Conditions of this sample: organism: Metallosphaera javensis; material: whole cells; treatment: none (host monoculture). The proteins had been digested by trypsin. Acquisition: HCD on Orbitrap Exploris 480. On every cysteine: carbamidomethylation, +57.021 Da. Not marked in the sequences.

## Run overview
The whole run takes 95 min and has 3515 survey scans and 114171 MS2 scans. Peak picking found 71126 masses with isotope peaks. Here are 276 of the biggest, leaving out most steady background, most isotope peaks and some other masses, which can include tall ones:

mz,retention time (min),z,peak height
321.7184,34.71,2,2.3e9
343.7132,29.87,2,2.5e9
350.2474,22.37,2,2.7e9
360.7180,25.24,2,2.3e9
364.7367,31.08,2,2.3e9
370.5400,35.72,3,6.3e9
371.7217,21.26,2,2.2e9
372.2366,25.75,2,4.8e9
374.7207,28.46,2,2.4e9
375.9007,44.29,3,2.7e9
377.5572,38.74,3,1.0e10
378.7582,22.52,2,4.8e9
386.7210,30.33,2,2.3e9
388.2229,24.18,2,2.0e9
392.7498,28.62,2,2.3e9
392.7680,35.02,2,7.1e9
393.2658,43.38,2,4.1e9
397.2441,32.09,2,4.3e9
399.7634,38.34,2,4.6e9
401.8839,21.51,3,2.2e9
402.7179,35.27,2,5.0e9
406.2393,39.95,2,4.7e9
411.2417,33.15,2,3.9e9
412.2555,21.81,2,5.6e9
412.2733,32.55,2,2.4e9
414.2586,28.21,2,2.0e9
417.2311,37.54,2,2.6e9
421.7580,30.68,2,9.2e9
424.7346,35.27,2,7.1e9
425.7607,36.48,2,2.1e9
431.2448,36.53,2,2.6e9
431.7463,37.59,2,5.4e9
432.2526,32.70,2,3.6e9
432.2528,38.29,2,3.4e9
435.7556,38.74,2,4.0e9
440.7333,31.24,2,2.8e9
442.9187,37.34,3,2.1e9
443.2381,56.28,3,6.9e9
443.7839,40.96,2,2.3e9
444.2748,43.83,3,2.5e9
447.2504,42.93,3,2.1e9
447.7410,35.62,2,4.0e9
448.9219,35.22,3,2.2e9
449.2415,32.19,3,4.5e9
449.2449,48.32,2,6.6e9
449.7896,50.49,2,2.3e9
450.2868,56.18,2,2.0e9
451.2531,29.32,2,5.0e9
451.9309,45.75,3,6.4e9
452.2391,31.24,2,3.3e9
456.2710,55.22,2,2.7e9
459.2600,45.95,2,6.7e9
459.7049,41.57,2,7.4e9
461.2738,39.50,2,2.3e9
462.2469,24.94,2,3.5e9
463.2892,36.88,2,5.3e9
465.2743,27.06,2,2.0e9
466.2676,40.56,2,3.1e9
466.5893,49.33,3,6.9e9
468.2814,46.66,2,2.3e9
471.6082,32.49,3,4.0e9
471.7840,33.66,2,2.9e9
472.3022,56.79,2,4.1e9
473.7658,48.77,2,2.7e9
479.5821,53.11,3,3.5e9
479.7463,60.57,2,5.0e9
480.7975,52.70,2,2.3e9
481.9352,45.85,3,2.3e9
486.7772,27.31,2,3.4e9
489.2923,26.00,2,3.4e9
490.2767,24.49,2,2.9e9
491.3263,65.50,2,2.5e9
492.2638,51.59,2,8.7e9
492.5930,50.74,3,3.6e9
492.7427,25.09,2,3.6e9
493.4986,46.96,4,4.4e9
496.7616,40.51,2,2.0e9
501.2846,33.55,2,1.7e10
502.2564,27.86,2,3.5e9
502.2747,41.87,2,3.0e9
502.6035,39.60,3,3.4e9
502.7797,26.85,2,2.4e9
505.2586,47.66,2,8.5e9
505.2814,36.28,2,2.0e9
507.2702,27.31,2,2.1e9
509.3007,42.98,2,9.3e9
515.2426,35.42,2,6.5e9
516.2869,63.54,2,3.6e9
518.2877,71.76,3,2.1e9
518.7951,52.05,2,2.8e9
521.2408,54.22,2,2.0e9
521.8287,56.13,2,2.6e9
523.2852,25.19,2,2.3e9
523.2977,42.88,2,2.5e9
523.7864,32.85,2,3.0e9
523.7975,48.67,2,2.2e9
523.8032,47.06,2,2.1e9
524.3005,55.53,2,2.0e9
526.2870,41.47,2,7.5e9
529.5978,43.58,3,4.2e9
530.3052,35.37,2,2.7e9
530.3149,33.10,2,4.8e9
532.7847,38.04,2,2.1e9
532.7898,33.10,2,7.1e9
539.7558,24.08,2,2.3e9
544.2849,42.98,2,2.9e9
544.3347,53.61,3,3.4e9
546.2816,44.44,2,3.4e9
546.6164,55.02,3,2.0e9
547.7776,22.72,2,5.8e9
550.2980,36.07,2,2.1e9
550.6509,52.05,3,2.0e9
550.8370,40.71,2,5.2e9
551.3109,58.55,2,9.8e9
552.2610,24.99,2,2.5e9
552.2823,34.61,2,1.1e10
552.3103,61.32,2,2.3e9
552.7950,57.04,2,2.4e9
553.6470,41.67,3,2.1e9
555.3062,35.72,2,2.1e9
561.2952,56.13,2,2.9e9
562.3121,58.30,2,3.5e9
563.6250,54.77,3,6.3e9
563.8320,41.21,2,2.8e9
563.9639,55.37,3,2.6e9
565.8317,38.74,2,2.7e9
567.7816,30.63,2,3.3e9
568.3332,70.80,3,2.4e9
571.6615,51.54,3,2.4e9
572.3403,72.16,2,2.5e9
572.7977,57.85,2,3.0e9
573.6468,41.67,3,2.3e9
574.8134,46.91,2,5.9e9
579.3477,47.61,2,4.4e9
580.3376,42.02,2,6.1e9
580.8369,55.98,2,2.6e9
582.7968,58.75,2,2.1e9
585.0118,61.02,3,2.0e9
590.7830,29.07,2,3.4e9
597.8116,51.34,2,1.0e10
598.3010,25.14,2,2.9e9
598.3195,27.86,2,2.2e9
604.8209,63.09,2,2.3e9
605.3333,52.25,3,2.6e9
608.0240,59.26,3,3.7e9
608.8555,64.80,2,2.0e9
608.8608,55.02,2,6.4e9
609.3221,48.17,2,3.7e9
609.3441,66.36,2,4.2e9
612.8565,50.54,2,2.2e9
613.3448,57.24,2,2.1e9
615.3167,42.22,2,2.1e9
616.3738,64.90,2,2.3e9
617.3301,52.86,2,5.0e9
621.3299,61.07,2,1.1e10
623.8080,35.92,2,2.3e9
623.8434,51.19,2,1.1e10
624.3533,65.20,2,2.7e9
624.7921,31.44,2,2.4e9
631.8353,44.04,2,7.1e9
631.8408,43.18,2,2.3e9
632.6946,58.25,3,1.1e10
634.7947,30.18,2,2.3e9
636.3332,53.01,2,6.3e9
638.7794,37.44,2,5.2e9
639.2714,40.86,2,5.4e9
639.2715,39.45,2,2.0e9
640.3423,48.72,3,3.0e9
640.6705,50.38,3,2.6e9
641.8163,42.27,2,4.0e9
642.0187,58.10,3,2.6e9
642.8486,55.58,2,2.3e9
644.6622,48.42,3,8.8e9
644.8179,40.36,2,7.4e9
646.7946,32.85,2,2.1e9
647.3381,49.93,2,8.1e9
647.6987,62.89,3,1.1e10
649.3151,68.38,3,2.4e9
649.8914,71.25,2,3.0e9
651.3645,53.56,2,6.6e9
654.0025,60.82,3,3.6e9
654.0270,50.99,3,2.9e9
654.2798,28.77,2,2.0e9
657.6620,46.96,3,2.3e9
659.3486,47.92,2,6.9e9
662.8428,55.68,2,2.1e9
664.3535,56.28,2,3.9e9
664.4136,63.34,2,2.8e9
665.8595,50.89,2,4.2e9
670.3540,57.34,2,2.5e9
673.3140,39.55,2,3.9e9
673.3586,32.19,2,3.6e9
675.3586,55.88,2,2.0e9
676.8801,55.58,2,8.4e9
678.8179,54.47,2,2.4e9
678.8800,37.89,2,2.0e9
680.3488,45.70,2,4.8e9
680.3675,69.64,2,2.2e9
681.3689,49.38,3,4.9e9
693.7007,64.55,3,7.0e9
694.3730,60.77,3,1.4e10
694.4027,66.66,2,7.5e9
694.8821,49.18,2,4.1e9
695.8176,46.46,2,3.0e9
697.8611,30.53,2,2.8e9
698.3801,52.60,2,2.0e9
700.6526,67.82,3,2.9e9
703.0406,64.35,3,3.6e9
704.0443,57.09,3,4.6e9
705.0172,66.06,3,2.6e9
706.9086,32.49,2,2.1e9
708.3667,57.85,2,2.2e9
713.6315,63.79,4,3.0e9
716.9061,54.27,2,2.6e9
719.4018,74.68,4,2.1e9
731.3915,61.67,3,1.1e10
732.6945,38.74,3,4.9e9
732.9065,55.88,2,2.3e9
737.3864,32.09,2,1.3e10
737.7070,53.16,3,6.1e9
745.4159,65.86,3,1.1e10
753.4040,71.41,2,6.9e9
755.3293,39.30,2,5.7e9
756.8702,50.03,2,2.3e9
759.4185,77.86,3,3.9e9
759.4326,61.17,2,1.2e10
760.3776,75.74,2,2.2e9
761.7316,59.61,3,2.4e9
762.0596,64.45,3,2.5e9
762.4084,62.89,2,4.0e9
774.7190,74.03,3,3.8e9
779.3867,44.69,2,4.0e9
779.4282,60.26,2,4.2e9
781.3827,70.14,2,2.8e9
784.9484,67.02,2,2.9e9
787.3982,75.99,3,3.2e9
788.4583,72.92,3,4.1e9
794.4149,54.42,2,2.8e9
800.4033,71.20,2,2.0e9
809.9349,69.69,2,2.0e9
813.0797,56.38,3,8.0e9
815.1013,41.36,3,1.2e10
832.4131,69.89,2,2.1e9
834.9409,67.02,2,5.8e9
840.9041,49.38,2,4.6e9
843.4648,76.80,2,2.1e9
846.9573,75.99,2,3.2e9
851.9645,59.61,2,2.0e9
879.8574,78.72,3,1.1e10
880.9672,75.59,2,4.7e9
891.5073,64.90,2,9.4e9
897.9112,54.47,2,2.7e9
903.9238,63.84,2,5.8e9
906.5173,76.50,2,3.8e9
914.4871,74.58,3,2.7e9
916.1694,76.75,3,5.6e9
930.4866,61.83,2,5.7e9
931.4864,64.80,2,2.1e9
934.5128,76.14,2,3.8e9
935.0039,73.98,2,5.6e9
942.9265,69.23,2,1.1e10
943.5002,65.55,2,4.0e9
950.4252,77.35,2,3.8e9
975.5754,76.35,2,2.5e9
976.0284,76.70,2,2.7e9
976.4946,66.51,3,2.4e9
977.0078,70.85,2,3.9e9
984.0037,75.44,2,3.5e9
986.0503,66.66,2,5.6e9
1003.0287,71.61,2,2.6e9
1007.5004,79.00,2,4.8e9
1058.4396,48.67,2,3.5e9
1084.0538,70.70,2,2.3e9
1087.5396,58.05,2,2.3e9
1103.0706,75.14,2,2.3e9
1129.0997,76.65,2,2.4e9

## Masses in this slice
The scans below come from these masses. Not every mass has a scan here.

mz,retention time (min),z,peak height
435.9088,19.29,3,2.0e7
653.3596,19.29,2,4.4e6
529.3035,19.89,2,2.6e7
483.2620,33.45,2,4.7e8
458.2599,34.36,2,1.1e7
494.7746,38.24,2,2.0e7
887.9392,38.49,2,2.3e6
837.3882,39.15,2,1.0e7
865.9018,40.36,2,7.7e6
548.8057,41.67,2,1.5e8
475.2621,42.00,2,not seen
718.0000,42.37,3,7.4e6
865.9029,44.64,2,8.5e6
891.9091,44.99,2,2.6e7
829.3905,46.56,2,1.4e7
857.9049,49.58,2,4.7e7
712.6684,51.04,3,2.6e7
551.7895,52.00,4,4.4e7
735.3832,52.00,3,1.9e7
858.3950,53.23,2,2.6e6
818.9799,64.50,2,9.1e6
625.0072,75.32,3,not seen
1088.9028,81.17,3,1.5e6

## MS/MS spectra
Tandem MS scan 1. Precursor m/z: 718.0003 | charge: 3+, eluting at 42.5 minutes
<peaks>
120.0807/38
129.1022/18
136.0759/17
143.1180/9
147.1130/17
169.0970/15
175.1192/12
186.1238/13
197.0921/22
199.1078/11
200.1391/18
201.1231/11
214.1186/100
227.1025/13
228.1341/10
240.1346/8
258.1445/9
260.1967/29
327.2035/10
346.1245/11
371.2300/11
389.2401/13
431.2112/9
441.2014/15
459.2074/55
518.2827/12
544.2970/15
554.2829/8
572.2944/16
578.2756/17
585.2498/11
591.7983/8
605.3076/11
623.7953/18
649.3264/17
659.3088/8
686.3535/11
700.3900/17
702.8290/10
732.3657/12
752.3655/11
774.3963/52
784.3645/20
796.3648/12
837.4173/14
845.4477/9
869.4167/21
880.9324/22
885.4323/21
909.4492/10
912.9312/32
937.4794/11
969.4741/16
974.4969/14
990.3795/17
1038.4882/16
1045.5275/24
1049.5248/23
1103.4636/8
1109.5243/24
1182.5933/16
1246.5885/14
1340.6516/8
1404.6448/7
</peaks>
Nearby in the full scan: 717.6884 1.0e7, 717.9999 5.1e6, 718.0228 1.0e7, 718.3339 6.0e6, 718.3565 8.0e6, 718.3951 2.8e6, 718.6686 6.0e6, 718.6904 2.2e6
Peak assignments:
147.1130 → y1+ +K
578.2756 → y4+ +HYM
774.3963 → y6+ +PV
1049.5248 → y8+ +FQ
784.3645 → y13++
912.9312 → y15++ +QE
227.1025 → b2+ +PE
585.2498 → b5+ +TQE
990.3795 → b9+
1103.4636 → b10+ +I
129.1022 → y1-H2O+
885.4323 → y7-NH3+
199.1078 → a2+
120.0807 → F immonium
136.0759 → Y immonium
Top candidate: PETQESM[Oxidation]GNIFQPVHYMK 90%

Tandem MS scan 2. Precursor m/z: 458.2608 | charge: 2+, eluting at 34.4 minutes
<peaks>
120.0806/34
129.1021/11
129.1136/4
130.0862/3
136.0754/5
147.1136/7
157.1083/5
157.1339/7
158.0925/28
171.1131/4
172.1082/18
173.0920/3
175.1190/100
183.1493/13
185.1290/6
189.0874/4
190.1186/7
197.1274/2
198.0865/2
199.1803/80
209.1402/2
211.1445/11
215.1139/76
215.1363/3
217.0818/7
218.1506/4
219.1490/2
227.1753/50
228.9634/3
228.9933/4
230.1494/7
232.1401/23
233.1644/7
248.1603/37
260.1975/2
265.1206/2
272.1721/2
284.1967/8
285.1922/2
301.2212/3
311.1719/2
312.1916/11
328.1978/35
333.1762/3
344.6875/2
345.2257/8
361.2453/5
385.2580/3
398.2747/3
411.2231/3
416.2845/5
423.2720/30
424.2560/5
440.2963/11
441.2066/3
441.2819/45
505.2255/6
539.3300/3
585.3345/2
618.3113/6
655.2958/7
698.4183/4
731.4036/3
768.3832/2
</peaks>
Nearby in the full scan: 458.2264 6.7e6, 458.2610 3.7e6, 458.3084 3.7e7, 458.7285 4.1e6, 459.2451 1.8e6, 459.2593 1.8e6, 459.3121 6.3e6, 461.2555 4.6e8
Peak assignments:
147.1136 → y1+ +K
218.1506 → y2+ +A
333.1762 → y3+ +D
505.2255 → y5+ +GD
618.3113 → y6+ +I
731.4036 → y7+ +I
185.1290 → b2+ +AL
129.1021 → y1-H2O+
130.0862 → y1-NH3+
157.1339 → a2+
Top candidate: ALIIGDDAK 90%

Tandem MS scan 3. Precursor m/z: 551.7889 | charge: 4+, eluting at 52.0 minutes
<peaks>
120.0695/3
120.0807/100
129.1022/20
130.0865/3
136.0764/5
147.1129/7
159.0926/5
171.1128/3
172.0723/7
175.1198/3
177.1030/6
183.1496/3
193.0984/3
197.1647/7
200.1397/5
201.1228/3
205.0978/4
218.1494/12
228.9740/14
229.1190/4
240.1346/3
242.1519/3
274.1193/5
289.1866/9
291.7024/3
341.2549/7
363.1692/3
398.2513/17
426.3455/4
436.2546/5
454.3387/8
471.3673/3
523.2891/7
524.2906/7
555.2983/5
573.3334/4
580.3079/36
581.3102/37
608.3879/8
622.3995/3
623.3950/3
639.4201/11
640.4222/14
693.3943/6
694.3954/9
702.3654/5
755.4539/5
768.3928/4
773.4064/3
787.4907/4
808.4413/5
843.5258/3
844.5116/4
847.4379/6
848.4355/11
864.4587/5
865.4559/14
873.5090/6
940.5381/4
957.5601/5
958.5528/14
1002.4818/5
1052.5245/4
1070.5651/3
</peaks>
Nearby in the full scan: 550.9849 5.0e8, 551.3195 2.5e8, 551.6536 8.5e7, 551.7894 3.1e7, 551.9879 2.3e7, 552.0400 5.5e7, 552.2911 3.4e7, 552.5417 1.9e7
Peak assignments:
175.1198 → y1+ +R
555.2983 → y5+
702.3654 → y6+ +F
773.4064 → y7+ +A
1002.4818 → y9+ +ND
398.2513 → b3+ +RLQ
608.3879 → b5+ +PL
755.4539 → b6+ +F
940.5381 → b8+ +QG
120.0807 → F immonium
136.0764 → Y immonium
Top candidate: RLQPLFQGYVNDAFATAHR 99%

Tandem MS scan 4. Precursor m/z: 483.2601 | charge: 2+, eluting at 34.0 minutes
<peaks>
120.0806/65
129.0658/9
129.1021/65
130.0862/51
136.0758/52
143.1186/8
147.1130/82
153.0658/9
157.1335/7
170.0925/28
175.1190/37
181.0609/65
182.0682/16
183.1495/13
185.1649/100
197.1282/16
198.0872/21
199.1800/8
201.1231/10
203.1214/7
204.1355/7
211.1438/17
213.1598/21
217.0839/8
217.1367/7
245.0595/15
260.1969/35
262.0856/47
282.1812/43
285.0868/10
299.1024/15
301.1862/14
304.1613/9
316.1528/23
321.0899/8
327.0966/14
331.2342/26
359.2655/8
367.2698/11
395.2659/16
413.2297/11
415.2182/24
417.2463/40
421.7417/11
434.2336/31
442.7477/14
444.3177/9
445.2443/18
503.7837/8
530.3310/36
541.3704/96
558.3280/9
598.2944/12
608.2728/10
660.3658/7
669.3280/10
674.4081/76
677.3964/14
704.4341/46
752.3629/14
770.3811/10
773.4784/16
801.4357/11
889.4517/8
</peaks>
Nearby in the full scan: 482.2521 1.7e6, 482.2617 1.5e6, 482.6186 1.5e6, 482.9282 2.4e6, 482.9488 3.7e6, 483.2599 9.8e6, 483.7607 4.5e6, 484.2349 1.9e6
Peak assignments:
147.1130 → y1+ +K
260.1969 → y2+ +I
331.2342 → y3+ +A
444.3177 → y4+ +L
541.3704 → y5+ +P
704.4341 → y6+ +Y
262.0856 → b2+ +NM[Oxidation]
129.1021 → y1-H2O+
130.0862 → y1-NH3+
198.0872 → b2-CH4SO+
245.0595 → b2-NH3+
282.1812 → internal PLA
395.2659 → internal PLAI
445.2443 → internal YPLA
136.0758 → Y immonium
Top candidate: NM[Oxidation]YPLAIK 99%
Probable second peptide in the scan: GASRPEATFIIER (3+), giving b2+ 129.0658, y1+ 175.1190, y2+ 304.1613, y3+ 417.2463, y4+ 530.3310, b6+ 598.2944, b7+ 669.3280, y5+ 677.3964, b8+ 770.3811

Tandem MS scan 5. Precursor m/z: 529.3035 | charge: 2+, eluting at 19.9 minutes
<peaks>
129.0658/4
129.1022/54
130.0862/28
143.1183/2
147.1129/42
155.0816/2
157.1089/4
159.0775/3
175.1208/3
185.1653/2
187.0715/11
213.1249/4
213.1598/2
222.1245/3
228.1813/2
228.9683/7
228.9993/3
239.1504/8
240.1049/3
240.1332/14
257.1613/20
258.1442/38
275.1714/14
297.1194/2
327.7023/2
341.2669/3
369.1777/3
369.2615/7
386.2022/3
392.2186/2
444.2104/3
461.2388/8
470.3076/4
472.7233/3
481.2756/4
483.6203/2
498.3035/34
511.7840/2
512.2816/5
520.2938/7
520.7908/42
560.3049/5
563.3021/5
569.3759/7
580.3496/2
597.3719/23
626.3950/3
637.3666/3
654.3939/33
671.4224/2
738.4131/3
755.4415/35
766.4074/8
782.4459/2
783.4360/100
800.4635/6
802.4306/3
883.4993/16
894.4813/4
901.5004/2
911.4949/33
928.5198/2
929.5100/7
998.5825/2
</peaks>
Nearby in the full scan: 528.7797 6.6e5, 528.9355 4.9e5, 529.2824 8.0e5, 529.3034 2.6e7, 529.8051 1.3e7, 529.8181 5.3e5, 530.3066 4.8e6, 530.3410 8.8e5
Peak assignments:
147.1129 → y1+ +K
275.1714 → y2+ +Q
461.2388 → y4+ +GE
560.3049 → y5+ +V
802.4306 → y7+ +LE
901.5004 → y8+ +V
369.2615 → b3+ +RVL
498.3035 → b4+ +E
597.3719 → b5+ +V
654.3939 → b6+ +G
327.7023 → b6++
783.4360 → b7+ +E
392.2186 → b7++
911.4949 → b8+ +Q
129.1022 → y1-H2O+
130.0862 → y1-NH3+
257.1613 → y2-H2O+
258.1442 → y2-NH3+
386.2022 → y3-H2O+
444.2104 → y4-NH3+
239.1504 → b2-NH3+
481.2756 → b4-NH3+
580.3496 → b5-NH3+
637.3666 → b6-NH3+
766.4074 → b7-NH3+
228.1813 → a2+
341.2669 → a3+
470.3076 → a4+
569.3759 → a5+
626.3950 → a6+
755.4415 → a7+
883.4993 → a8+
520.2938 → parent-H2O++
520.7908 → parent-NH3++
159.0775 → internal GE-CO
185.1653 → internal VL-CO
187.0715 → internal GE
213.1598 → internal VL
Top candidate: RVLEVGEQK 99%

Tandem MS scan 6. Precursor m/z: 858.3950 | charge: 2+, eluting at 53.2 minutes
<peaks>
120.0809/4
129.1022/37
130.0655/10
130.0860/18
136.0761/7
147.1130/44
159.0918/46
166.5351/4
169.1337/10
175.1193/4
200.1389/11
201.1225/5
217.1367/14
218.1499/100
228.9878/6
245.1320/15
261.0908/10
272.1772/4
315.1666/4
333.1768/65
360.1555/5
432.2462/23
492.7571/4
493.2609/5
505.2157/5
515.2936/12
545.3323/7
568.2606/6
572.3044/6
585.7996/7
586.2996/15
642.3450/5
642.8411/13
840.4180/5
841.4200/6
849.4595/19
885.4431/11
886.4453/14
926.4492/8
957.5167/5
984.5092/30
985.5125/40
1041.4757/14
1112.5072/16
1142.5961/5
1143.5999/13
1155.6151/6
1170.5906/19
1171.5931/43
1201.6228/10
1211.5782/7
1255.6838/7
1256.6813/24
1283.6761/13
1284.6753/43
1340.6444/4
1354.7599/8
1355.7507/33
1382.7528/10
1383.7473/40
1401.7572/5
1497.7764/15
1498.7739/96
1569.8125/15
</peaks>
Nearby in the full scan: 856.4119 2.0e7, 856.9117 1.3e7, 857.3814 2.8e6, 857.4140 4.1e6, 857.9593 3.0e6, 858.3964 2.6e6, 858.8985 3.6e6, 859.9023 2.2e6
Peak assignments:
147.1130 → y1+ +K
568.2606 → y4+ +YEE
926.4492 → y8+
1041.4757 → y9+ +N[Deamidated]
1112.5072 → y10+ +A
1211.5782 → y11+ +V
245.1320 → b2+ +LM
505.2157 → b4+ +ME
129.1022 → y1-H2O+
130.0860 → y1-NH3+
217.1367 → a2+
136.0761 → Y immonium
Top candidate: LMMEVAN[Deamidated]SGTLYEEK 90%

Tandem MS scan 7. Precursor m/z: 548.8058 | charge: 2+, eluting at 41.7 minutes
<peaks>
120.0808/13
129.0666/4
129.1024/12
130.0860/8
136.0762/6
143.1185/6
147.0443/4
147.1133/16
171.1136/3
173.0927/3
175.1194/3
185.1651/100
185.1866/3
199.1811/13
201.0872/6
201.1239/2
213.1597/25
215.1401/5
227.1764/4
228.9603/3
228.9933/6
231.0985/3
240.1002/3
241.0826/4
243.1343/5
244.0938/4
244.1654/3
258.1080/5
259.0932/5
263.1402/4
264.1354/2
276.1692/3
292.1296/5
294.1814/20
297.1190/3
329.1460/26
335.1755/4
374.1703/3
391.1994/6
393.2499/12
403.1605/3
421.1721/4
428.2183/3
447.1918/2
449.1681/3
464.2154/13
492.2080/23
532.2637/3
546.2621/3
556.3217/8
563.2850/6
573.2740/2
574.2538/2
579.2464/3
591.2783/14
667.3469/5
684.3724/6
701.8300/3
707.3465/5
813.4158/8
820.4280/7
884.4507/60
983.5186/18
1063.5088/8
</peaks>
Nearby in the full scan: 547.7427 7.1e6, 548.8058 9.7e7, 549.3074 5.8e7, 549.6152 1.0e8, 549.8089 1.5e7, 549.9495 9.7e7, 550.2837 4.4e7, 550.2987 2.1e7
Peak assignments:
147.1133 → y1+ +K
294.1814 → y2+ +F
393.2499 → y3+ +V
684.3724 → y5+ +QY
813.4158 → y6+ +E
884.4507 → y7+ +A
983.5186 → y8+ +V
213.1597 → b2+ +IV
129.1024 → y1-H2O+
130.0860 → y1-NH3+
276.1692 → y2-H2O+
667.3469 → y5-NH3+
185.1651 → a2+
143.1185 → internal VA-CO
171.1136 → internal VA
173.0927 → internal AE-CO
201.0872 → internal AE
240.1002 → internal EQ-H2O
258.1080 → internal EQ
263.1402 → internal YV
264.1354 → internal QY-CO
292.1296 → internal QY
329.1460 → internal AEQ
391.1994 → internal QYV
403.1605 → internal EQY-H2O
421.1721 → internal EQY
492.2080 → internal AEQY
120.0808 → F immonium
136.0762 → Y immonium
Top candidate: IVAEQYVFK 99%

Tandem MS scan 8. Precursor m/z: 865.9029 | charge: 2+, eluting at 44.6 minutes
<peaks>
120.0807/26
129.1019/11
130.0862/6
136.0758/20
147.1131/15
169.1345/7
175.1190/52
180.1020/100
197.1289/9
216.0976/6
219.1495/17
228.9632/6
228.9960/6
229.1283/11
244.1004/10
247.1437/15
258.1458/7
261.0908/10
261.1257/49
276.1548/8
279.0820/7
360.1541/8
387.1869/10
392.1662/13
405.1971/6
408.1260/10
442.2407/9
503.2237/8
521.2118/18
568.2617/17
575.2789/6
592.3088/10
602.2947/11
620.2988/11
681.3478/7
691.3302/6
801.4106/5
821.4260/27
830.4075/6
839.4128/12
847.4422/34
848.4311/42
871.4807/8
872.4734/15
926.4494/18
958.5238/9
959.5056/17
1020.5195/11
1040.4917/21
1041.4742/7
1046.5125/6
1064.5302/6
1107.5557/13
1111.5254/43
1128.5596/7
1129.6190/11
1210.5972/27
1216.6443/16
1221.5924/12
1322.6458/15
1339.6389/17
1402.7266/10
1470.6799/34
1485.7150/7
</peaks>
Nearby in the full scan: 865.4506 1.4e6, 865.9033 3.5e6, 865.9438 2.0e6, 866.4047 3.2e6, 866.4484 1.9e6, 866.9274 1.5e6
Compared with scan 6, this peptide measures about 15.02 Da heavier. Recurring here: scan 6's y1+, y4+ and y8+.
Peak assignments:
147.1131 → y1+ +K
276.1548 → y2+ +E
405.1971 → y3+ +E
568.2617 → y4+ +Y
681.3478 → y5+ +L
839.4128 → y7+ +GT
926.4494 → y8+ +S
1040.4917 → y9+ +N
1111.5254 → y10+ +A
1210.5972 → y11+ +V
1339.6389 → y12+ +E
1470.6799 → y13+ +M
261.1257 → b2+ +LM[Oxidation]
392.1662 → b3+ +M
521.2118 → b4+ +E
129.1019 → y1-H2O+
130.0862 → y1-NH3+
258.1458 → y2-H2O+
387.1869 → y3-H2O+
197.1289 → b2-CH4SO+
360.1541 → internal NSGT
408.1260 → internal M[Oxidation]ME
136.0758 → Y immonium
Top candidate: LM[Oxidation]MEVANSGTLYEEK 99%

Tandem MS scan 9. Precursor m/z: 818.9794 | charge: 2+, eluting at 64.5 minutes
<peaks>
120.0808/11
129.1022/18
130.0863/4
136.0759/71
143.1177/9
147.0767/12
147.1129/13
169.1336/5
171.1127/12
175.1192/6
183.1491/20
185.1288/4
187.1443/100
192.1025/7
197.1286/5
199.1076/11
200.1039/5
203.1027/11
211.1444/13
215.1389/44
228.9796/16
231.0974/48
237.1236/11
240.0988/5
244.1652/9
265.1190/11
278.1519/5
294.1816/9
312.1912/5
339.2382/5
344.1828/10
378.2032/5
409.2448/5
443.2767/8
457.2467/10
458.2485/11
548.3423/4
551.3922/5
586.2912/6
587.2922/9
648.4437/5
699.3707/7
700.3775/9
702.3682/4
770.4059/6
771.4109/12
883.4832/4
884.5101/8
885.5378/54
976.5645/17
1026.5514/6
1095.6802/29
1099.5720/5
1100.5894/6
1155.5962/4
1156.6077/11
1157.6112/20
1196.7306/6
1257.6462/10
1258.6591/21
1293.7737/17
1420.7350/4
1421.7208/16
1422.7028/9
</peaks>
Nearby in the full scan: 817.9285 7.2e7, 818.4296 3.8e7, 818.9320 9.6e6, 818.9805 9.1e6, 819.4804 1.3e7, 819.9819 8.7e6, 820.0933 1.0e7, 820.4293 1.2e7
Peak assignments:
147.0767 → y1+ +Q
885.5378 → y8+
443.2767 → y8++
1095.6802 → y10+ +PI
548.3423 → y10++
1196.7306 → y11+ +T
1293.7737 → y12+ +P
231.0974 → b2+ +TE
344.1828 → b3+ +L
203.1027 → a2+
294.1816 → internal LPT-H2O
312.1912 → internal LPT
339.2382 → internal PVK[Methyl]
409.2448 → internal LPTP
551.3922 → internal PVK[Methyl]VL
648.4437 → internal PIPVK[Methyl]V
Top candidate: TELPTPIPVK[Methyl]VLSTQ 35%

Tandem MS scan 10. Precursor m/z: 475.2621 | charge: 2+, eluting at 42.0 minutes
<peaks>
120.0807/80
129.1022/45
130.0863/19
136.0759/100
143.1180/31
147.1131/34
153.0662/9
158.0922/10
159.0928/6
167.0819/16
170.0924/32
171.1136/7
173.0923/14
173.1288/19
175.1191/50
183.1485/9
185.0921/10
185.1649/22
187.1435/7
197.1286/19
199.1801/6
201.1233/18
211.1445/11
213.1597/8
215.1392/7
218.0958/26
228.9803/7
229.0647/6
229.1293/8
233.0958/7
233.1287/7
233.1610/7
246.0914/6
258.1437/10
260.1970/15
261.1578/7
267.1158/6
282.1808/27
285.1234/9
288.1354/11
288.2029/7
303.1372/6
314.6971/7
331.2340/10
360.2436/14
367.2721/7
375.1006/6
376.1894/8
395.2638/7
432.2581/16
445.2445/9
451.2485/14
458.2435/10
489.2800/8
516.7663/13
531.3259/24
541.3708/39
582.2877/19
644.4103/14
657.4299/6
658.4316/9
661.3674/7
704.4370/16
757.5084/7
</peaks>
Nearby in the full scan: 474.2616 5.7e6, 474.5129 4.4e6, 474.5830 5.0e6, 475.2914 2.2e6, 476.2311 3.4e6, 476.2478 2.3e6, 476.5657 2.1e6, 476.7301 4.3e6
Relative to scan 4, this peptide measures about 16.00 Da lighter. The peaks in common include that scan's y1+, y2+, y3+, y5+ and y6+. Shifted by that mass: that scan's b2+ to 246.0914.
Peak assignments:
147.1131 → y1+ +K
260.1970 → y2+ +I
331.2340 → y3+ +A
541.3708 → y5+ +PL
704.4370 → y6+ +Y
246.0914 → b2+ +NM
129.1022 → y1-H2O+
130.0863 → y1-NH3+
229.0647 → b2-NH3+
218.0958 → a2+
282.1808 → internal PLA
395.2638 → internal PLAI
445.2445 → internal YPLA
136.0759 → Y immonium
Top candidate: NMYPLAIK 98%

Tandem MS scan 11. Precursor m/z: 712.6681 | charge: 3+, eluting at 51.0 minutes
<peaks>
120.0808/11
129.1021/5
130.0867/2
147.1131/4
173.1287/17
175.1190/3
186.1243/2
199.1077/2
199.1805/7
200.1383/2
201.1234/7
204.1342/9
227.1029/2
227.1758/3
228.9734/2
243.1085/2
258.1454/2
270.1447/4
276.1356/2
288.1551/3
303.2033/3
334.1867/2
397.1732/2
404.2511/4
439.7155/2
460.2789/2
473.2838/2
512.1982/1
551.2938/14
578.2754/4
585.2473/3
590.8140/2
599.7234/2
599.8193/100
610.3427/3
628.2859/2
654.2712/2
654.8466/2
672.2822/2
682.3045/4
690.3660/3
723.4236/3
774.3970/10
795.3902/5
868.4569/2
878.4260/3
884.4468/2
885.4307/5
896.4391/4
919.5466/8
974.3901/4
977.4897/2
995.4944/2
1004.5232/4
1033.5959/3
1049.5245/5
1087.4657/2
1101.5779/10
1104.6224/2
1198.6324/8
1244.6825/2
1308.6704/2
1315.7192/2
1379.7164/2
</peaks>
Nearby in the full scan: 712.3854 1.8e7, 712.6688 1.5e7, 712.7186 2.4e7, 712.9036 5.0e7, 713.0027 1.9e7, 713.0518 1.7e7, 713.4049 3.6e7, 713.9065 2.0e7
Against scan 1, this peptide measures about 16.00 Da lighter. Shared peaks include scan 1's b2+, b5+, y1+, y4+, y6+ and y8+. Moved by the same mass: that scan's b9+ to 974.3901, b10+ to 1087.4657.
Peak assignments:
147.1131 → y1+ +K
578.2754 → y4+ +HYM
774.3970 → y6+ +PV
1049.5245 → y8+ +FQ
227.1029 → b2+ +PE
585.2473 → b5+ +TQE
672.2822 → b6+ +S
974.3901 → b9+ +MGN
1087.4657 → b10+ +I
129.1021 → y1-H2O+
130.0867 → y1-NH3+
885.4307 → y7-NH3+
654.2712 → b6-H2O+
199.1077 → a2+
120.0808 → F immonium
Top candidate: PETQESMGNIFQPVHYMK 90%

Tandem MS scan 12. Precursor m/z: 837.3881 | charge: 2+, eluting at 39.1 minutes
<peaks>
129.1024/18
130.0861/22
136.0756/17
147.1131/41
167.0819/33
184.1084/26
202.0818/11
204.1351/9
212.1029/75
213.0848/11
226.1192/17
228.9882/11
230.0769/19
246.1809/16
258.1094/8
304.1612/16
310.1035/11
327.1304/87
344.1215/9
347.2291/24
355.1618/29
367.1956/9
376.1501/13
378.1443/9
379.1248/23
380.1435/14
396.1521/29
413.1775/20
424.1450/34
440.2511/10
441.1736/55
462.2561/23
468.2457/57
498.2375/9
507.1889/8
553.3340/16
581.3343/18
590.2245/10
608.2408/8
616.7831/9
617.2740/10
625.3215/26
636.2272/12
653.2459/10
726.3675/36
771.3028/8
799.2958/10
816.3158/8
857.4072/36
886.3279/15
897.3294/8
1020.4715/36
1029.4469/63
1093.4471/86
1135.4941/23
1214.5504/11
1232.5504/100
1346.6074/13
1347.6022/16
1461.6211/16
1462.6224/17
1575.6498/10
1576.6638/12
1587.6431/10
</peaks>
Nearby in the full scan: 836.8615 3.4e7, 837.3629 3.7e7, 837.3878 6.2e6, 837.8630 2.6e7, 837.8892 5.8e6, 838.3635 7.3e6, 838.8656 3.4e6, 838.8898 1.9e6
Peak assignments:
304.1612 → y2+ +ER
897.3294 → y7+
1093.4471 → y9+ +PV
468.2457 → b4+
581.3343 → b5+ +I
1029.4469 → y9-CH4SO+
440.2511 → a4+
553.3340 → a5+
Top candidate: LPQEIPVSEDM[Oxidation]DER 90%

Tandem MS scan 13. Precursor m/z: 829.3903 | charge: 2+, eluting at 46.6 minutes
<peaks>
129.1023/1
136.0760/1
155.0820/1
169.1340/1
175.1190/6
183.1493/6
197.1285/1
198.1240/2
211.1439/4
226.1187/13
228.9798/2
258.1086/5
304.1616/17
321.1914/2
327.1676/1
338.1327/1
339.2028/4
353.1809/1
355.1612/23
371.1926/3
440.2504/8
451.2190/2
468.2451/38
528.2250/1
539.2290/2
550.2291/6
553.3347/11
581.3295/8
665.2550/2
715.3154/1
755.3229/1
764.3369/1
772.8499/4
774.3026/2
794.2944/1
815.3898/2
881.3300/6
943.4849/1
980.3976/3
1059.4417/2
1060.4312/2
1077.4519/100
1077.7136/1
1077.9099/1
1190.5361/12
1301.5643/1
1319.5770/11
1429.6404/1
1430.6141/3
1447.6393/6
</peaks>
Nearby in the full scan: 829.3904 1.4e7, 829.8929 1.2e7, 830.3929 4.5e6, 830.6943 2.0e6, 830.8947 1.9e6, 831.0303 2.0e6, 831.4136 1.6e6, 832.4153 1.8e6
Relative to scan 12, this peptide measures about 16.00 Da lighter. The peaks in common include that scan's b4+, b5+ and y2+. Moved by the same mass: that scan's y7+ to 881.3300, y9+ to 1077.4519.
Peak assignments:
175.1190 → y1+ +R
304.1616 → y2+ +E
550.2291 → y4+ +MD
665.2550 → y5+ +D
794.2944 → y6+ +E
881.3300 → y7+ +S
980.3976 → y8+ +V
1077.4519 → y9+ +P
539.2290 → y9++
1190.5361 → y10+ +I
1319.5770 → y11+ +E
1447.6393 → y12+ +Q
772.8499 → y13++ +P
211.1439 → b2+ +LP
339.2028 → b3+ +Q
468.2451 → b4+ +E
581.3295 → b5+ +I
1059.4417 → y9-H2O+
1060.4312 → y9-NH3+
1301.5643 → y11-H2O+
1430.6141 → y12-NH3+
715.3154 → y12-H2O++
764.3369 → y13-NH3++
321.1914 → b3-H2O+
451.2190 → b4-NH3+
183.1493 → a2+
440.2504 → a4+
553.3347 → a5+
169.1340 → internal PV-CO
197.1285 → internal PV
198.1240 → internal PQ-CO
226.1187 → internal PQ
258.1086 → internal QE
353.1809 → internal QEI-H2O
355.1612 → internal PQE
371.1926 → internal QEI
Top candidate: LPQEIPVSEDMDER 99%

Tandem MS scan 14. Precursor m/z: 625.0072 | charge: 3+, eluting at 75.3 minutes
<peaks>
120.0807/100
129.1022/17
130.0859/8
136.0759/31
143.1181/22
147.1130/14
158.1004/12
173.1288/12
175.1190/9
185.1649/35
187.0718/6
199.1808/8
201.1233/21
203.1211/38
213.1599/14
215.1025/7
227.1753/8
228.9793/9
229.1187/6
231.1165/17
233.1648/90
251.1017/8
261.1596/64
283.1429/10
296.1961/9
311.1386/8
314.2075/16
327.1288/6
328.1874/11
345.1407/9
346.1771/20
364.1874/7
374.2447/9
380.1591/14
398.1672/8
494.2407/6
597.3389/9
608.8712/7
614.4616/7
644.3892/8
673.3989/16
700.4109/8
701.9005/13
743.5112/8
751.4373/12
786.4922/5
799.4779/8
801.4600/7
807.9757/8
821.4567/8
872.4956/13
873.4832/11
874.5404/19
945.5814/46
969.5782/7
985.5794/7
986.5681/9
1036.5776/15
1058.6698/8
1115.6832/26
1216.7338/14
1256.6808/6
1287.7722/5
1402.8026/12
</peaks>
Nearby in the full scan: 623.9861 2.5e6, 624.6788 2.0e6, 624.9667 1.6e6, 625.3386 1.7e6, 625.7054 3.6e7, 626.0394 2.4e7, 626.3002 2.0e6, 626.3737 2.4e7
Peak assignments: none
Top candidate: none found

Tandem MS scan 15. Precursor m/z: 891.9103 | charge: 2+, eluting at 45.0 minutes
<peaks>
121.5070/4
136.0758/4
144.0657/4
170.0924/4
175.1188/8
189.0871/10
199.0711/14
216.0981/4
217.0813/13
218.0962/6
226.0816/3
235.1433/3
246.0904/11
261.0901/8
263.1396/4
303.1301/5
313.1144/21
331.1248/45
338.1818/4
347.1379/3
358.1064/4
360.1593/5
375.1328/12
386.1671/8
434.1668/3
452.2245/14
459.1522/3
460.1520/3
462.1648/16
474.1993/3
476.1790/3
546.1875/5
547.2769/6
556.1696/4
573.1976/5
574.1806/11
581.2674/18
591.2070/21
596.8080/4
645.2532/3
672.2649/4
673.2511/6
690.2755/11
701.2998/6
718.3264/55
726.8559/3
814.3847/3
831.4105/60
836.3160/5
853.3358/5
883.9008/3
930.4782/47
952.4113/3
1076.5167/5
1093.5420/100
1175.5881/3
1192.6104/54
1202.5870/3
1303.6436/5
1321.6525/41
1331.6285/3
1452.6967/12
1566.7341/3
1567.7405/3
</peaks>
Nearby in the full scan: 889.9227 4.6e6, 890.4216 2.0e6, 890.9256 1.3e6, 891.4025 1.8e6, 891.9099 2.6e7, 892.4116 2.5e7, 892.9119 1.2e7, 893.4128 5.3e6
Peak assignments: none
Top candidate: unknown

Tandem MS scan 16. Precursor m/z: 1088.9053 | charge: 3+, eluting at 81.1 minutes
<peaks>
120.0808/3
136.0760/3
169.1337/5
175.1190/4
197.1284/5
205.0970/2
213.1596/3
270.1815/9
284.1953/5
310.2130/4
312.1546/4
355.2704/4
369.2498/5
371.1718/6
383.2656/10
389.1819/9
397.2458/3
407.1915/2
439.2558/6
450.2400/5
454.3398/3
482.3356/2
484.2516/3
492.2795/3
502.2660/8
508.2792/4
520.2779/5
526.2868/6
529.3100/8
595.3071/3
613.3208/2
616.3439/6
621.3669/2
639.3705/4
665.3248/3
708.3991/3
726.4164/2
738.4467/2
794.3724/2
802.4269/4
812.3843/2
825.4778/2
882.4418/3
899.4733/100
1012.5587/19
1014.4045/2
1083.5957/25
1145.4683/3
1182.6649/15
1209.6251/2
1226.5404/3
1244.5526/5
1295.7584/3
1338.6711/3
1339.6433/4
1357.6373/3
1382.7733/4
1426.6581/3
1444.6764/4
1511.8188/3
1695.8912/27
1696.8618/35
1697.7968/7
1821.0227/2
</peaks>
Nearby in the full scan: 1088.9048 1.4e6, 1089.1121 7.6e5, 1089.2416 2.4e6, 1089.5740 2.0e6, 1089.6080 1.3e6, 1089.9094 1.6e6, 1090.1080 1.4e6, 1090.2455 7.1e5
Peak assignments:
175.1190 → y1+ +R
529.3100 → y5+
616.3439 → y6+ +S
802.4269 → y7+ +W
899.4733 → y8+ +P
450.2400 → y8++
1012.5587 → y9+ +L
1083.5957 → y10+ +A
1182.6649 → y11+ +V
1295.7584 → y12+ +L
1382.7733 → y13+ +S
1511.8188 → y14+ +E
1821.0227 → y17+ +PVL
205.0970 → b2+ +GF
407.1915 → b4+ +TT
520.2779 → b5+ +I
812.3843 → b7+ +YE
1145.4683 → b10+ +SDM
1244.5526 → b11+ +V
1357.6373 → b12+ +L
1444.6764 → b13+ +S
882.4418 → y8-NH3+
639.3705 → y12-H2O++
389.1819 → b4-H2O+
502.2660 → b5-H2O+
665.3248 → b6-H2O+
794.3724 → b7-H2O+
1226.5404 → b11-H2O+
1426.6581 → b13-H2O+
492.2795 → a5+
169.1337 → internal PV-CO
197.1284 → internal PV
213.1596 → internal VL
284.1953 → internal LVA
310.2130 → internal PVL
371.1718 → internal PWS
397.2458 → internal VLSP
439.2558 → internal PVLE
526.2868 → internal PVLES
120.0808 → F immonium
136.0760 → Y immonium
Top candidate: GFTTIYESDMVLSPVLESLVALPWSPSVAR 99%

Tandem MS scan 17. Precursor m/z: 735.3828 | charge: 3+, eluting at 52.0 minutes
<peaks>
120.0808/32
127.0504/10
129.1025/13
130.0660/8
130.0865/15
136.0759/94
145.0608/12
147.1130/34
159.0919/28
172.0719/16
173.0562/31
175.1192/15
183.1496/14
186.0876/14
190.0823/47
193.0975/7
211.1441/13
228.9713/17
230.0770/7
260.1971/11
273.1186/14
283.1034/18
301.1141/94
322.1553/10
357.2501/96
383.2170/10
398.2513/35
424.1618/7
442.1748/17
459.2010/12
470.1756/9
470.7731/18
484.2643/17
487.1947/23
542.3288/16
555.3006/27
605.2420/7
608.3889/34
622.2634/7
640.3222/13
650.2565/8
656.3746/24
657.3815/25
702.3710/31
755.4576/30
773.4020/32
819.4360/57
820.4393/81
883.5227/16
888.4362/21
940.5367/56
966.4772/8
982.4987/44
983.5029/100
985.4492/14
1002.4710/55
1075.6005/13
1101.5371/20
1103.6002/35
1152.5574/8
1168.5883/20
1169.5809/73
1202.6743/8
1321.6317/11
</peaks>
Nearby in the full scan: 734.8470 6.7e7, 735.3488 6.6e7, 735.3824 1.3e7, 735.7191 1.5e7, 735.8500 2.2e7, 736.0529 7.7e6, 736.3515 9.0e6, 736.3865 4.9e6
Same neutral mass as scan 3, in a different charge state and at about the same time. Recurring here: that scan's b5+, b6+, b8+, y1+, y5+, y6+, y7+ and y9+.
Peak assignments:
175.1192 → y1+ +R
383.2170 → y3+ +AH
484.2643 → y4+ +T
555.3006 → y5+ +A
702.3710 → y6+ +F
773.4020 → y7+ +A
888.4362 → y8+ +D
1002.4710 → y9+ +N
1101.5371 → y10+ +V
1321.6317 → y12+ +GY
398.2513 → b3+ +RLQ
608.3889 → b5+ +PL
755.4576 → b6+ +F
883.5227 → b7+ +Q
940.5367 → b8+ +G
470.7731 → b8++
1103.6002 → b9+ +Y
1202.6743 → b10+ +V
985.4492 → y9-NH3+
1075.6005 → a9+
301.1141 → internal NDA
120.0808 → F immonium
136.0759 → Y immonium
Top candidate: RLQPLFQGYVNDAFATAHR 99%

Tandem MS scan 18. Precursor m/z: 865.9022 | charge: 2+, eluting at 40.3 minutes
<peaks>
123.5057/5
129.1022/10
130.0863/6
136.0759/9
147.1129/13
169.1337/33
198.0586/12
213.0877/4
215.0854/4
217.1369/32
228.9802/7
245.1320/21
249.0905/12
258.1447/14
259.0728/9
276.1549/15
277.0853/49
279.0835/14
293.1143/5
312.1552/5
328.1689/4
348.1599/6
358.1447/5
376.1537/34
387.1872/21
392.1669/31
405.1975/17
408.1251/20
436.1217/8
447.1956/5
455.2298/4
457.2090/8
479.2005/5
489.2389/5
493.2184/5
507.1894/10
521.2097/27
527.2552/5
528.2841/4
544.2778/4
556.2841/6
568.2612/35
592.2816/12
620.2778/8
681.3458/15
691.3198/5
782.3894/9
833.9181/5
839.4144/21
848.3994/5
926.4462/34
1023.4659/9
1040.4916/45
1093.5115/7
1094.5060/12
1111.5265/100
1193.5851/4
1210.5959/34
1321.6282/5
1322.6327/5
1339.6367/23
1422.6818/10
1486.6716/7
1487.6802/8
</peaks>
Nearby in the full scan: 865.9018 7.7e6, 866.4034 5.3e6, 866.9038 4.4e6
The same precursor as scan 8, but 4 min earlier. A modification may sit on another residue here, which would move the fragments between the two sites. Shared peaks include scan 8's y4+, y5+, y7+, y8+, y9+, y10+, y11+ and y12+.
Peak assignments:
147.1129 → y1+ +K
276.1549 → y2+ +E
405.1975 → y3+ +E
568.2612 → y4+ +Y
681.3458 → y5+ +L
782.3894 → y6+ +T
839.4144 → y7+ +G
926.4462 → y8+ +S
1040.4916 → y9+ +N
1111.5265 → y10+ +A
1210.5959 → y11+ +V
1339.6367 → y12+ +E
1486.6716 → y13+ +M[Oxidation]
245.1320 → b2+ +LM
392.1669 → b3+ +M[Oxidation]
521.2097 → b4+ +E
620.2778 → b5+ +V
691.3198 → b6+ +A
129.1022 → y1-H2O+
130.0863 → y1-NH3+
258.1447 → y2-H2O+
387.1872 → y3-H2O+
1023.4659 → y9-NH3+
1093.5115 → y10-H2O+
1094.5060 → y10-NH3+
1321.6282 → y12-H2O+
1422.6818 → y13-CH4SO+
328.1689 → b3-CH4SO+
457.2090 → b4-CH4SO+
556.2841 → b5-CH4SO+
217.1369 → a2+
493.2184 → a4+
592.2816 → a5+
249.0905 → internal M[Oxidation]E-CO
259.0728 → internal M[Oxidation]E-H2O
277.0853 → internal M[Oxidation]E
279.0835 → internal MM[Oxidation]
293.1143 → internal YE
358.1447 → internal M[Oxidation]EV-H2O
376.1537 → internal M[Oxidation]EV
408.1251 → internal MM[Oxidation]E
136.0759 → Y immonium
1322.6327 → y12-H2O+ isotope
1487.6802 → y13+ isotope
Top candidate: LMM[Oxidation]EVANSGTLYEEK 99%

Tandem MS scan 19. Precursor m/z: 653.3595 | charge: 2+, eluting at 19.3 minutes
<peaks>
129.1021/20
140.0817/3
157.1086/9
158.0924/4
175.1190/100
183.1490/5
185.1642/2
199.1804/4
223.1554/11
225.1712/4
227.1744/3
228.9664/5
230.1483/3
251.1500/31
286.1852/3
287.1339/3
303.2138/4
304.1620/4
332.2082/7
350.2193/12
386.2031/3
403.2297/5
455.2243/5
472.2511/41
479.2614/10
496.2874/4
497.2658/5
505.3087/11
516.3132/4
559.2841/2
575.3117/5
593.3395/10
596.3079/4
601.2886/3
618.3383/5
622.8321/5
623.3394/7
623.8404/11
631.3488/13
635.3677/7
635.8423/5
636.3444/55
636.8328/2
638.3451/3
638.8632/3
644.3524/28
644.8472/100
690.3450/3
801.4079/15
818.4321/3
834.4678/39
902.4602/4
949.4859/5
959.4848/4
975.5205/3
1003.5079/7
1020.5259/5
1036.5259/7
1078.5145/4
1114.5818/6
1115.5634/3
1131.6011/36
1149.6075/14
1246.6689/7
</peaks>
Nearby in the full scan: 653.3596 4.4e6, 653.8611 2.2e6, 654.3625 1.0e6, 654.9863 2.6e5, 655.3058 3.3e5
Peak assignments:
175.1190 → y1+ +R
303.2138 → y2+ +K
505.3087 → y4+ +TT
834.4678 → y7+ +SLE
949.4859 → y8+ +D
1036.5259 → y9+ +S
1149.6075 → y10+ +L
575.3117 → y10++
472.2511 → b4+
559.2841 → b5+ +S
801.4079 → b7+ +LE
902.4602 → b8+ +T
1003.5079 → b9+ +T
1131.6011 → b10+ +K
157.1086 → y1-H2O+
158.0924 → y1-NH3+
286.1852 → y2-NH3+
455.2243 → b4-NH3+
1114.5818 → b10-NH3+
644.3524 → parent-H2O++
644.8472 → parent-NH3++
230.1483 → internal TK
Top candidate: RLSDSLETTKR 99%

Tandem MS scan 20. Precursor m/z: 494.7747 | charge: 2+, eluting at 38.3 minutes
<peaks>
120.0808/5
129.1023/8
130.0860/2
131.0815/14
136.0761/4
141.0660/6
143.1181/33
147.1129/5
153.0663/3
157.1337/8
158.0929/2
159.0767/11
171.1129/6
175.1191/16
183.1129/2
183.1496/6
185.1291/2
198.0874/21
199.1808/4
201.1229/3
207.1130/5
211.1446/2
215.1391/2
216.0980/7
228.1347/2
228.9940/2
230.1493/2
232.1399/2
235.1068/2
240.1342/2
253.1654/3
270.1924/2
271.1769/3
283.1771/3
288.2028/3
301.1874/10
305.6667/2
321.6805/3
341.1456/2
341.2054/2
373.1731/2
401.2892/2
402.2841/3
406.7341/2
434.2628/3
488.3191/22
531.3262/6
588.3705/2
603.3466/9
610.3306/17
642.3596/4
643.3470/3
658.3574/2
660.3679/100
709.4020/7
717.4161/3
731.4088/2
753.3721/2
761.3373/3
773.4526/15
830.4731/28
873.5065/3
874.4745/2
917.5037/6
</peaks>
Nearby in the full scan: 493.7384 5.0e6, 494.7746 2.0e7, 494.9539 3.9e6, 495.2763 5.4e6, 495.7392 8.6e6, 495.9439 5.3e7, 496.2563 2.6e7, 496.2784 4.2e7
Peak assignments:
175.1191 → y1+ +R
288.2028 → y2+ +L
401.2892 → y3+ +L
488.3191 → y4+ +S
603.3466 → y5+ +D
660.3679 → y6+ +G
773.4526 → y7+ +I
830.4731 → y8+ +G
917.5037 → y9+ +S
159.0767 → b2+ +AS
216.0980 → b3+ +G
158.0929 → y1-NH3+
271.1769 → y2-NH3+
642.3596 → y6-H2O+
643.3470 → y6-NH3+
321.6805 → y6-H2O++
406.7341 → y8-H2O++
141.0660 → b2-H2O+
198.0874 → b3-H2O+
131.0815 → a2+
143.1181 → internal GI-CO
171.1129 → internal GI
183.1129 → internal SL-H2O
201.1229 → internal SL
228.1347 → internal GIG
373.1731 → internal IGDS
Top candidate: ASGIGDSLLR 99%
Probable second peptide in the scan: IRPQDVLEEVKR (3+), giving b2+ 270.1924, y3+ 402.2841, y4+ 531.3262, b5+ 610.3306, b6+ 709.4020

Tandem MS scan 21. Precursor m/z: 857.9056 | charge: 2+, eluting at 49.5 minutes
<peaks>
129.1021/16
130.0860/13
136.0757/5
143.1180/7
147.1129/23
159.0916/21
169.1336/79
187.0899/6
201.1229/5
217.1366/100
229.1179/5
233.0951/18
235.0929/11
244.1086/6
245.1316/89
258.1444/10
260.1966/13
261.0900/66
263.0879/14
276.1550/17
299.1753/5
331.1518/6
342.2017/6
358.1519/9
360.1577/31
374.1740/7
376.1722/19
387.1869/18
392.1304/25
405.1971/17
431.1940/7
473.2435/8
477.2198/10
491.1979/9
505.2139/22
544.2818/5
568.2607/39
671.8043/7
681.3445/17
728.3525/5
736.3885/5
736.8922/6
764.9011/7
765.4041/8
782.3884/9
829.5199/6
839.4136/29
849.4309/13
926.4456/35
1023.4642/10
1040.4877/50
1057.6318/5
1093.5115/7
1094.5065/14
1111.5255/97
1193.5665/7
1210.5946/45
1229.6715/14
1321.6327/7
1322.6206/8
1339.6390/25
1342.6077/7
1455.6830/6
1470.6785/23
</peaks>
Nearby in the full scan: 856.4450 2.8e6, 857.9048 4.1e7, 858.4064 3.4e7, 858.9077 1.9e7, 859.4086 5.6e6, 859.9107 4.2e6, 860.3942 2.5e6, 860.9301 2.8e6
Relative to scan 6, the neutral mass is about 0.98 Da lighter. The peaks in common include that scan's b2+, b4+, y1+, y4+ and y8+. Shifted by that mass: scan 6's y9+ to 1040.4877, y10+ to 1111.5255, y11+ to 1210.5946.
Peak assignments:
147.1129 → y1+ +K
276.1550 → y2+ +E
405.1971 → y3+ +E
568.2607 → y4+ +Y
681.3445 → y5+ +L
782.3884 → y6+ +T
839.4136 → y7+ +G
926.4456 → y8+ +S
1040.4877 → y9+ +N
1111.5255 → y10+ +A
1210.5946 → y11+ +V
1339.6390 → y12+ +E
1470.6785 → y13+ +M
245.1316 → b2+ +LM
376.1722 → b3+ +M
505.2139 → b4+ +E
129.1021 → y1-H2O+
130.0860 → y1-NH3+
258.1444 → y2-H2O+
387.1869 → y3-H2O+
1023.4642 → y9-NH3+
1093.5115 → y10-H2O+
1094.5065 → y10-NH3+
1193.5665 → y11-NH3+
1321.6327 → y12-H2O+
1322.6206 → y12-NH3+
217.1366 → a2+
477.2198 → a4+
201.1229 → internal EV-CO
229.1179 → internal EV
233.0951 → internal ME-CO
235.0929 → internal MM-CO
261.0900 → internal ME
263.0879 → internal MM
360.1577 → internal MEV
392.1304 → internal MME
431.1940 → internal MEVA
491.1979 → internal MMEV
136.0757 → Y immonium
Top candidate: LMMEVANSGTLYEEK 99%

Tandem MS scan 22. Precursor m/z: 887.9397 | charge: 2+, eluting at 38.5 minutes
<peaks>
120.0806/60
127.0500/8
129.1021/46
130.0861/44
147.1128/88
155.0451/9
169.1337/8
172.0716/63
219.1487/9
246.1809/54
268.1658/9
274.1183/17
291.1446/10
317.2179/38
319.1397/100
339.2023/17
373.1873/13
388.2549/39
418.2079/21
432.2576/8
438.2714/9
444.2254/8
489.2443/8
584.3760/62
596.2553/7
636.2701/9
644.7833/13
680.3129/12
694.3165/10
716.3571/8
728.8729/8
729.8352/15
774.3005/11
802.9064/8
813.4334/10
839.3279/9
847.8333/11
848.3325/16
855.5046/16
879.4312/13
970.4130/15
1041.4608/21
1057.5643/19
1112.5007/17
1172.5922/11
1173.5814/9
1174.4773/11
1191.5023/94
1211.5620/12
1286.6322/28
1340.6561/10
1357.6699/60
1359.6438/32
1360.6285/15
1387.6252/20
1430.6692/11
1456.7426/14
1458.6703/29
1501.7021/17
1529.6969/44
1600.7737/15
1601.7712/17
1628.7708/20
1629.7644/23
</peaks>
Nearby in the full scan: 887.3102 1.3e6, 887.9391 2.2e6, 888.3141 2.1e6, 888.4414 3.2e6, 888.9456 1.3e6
Peak assignments:
147.1128 → y1+ +K
246.1809 → y2+ +V
317.2179 → y3+ +A
388.2549 → y4+ +A
584.3760 → y6+ +PV
855.5046 → y8+ +RD
1057.5643 → y10+ +SD
1172.5922 → y11+ +D
1286.6322 → y12+ +N
1357.6699 → y13+ +A
1456.7426 → y14+ +V
728.8729 → y14++
172.0716 → b2+ +GN
319.1397 → b3+ +F
418.2079 → b4+ +V
489.2443 → b5+ +A
1191.5023 → b11+
596.2553 → b11++
644.7833 → b12++ +P
1387.6252 → b13+ +V
694.3165 → b13++
1458.6703 → b14+ +A
729.8352 → b14++
1529.6969 → b15+ +A
1628.7708 → b16+ +V
129.1021 → y1-H2O+
130.0861 → y1-NH3+
155.0451 → b2-NH3+
1174.4773 → b11-NH3+
636.2701 → b12-NH3++
291.1446 → a3+
1430.6692 → a14+
1501.7021 → a15+
1600.7737 → a16+
879.4312 → parent-NH3++
268.1658 → internal PVA
339.2023 → internal PVAA
438.2714 → internal PVAAV
120.0806 → F immonium
1601.7712 → a16+ isotope
1629.7644 → b16+ isotope
Top candidate: GNFVANDSDRDPVAAVK 99%

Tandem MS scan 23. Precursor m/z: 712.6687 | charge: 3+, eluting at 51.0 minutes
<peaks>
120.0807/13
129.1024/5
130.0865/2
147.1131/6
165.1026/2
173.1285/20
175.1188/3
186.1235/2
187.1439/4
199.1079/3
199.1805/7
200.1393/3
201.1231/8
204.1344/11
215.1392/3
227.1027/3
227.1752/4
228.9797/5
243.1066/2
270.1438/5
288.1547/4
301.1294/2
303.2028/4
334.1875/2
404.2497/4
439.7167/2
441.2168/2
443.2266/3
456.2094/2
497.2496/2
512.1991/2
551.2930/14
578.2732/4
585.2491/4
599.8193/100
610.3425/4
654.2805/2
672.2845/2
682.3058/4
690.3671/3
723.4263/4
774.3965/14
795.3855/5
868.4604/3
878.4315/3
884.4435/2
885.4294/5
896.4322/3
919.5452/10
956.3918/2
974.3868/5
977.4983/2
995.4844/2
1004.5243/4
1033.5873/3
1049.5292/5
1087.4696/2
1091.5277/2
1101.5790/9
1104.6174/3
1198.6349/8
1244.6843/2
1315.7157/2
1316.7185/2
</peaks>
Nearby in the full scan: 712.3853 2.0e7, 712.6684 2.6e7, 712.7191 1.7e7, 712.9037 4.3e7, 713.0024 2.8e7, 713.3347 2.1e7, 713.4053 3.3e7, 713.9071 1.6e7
Same precursor as scan 11 and at about the same time. Recurring here: that scan's b5+, b6+, b9+, b10+, y1+, y4+, y6+ and y8+.
Peak assignments:
147.1131 → y1+ +K
441.2168 → y3+ +YM
578.2732 → y4+ +H
774.3965 → y6+ +PV
1049.5292 → y8+ +FQ
227.1027 → b2+ +PE
456.2094 → b4+ +TQ
585.2491 → b5+ +E
672.2845 → b6+ +S
974.3868 → b9+ +MGN
1087.4696 → b10+ +I
129.1024 → y1-H2O+
130.0865 → y1-NH3+
885.4294 → y7-NH3+
654.2805 → b6-H2O+
199.1079 → a2+
334.1875 → internal PVH
497.2496 → internal PVHY
120.0807 → F immonium
Top candidate: PETQESMGNIFQPVHYMK 99%

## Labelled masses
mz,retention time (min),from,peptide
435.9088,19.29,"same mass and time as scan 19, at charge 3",RLSDSLETTKR
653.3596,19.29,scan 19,RLSDSLETTKR
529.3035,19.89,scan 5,RVLEVGEQK
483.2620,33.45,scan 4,NM[Oxidation]YPLAIK
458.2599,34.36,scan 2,ALIIGDDAK
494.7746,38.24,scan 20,ASGIGDSLLR
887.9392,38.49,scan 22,GNFVANDSDRDPVAAVK
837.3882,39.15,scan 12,LPQEIPVSEDM[Oxidation]DER
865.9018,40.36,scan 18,LMM[Oxidation]EVANSGTLYEEK
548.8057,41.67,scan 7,IVAEQYVFK
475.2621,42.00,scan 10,NMYPLAIK
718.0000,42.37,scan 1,PETQESM[Oxidation]GNIFQPVHYMK
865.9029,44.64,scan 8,LM[Oxidation]MEVANSGTLYEEK
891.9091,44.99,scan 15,not assigned
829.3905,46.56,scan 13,LPQEIPVSEDMDER
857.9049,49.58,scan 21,LMMEVANSGTLYEEK
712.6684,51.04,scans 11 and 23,PETQESMGNIFQPVHYMK
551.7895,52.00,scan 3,RLQPLFQGYVNDAFATAHR
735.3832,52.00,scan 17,RLQPLFQGYVNDAFATAHR
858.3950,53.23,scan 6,LMMEVAN[Deamidated]SGTLYEEK
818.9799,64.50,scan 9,TELPTPIPVK[Methyl]VLSTQ (only a guess)
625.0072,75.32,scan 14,not assigned
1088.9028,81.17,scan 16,GFTTIYESDMVLSPVLESLVALPWSPSVAR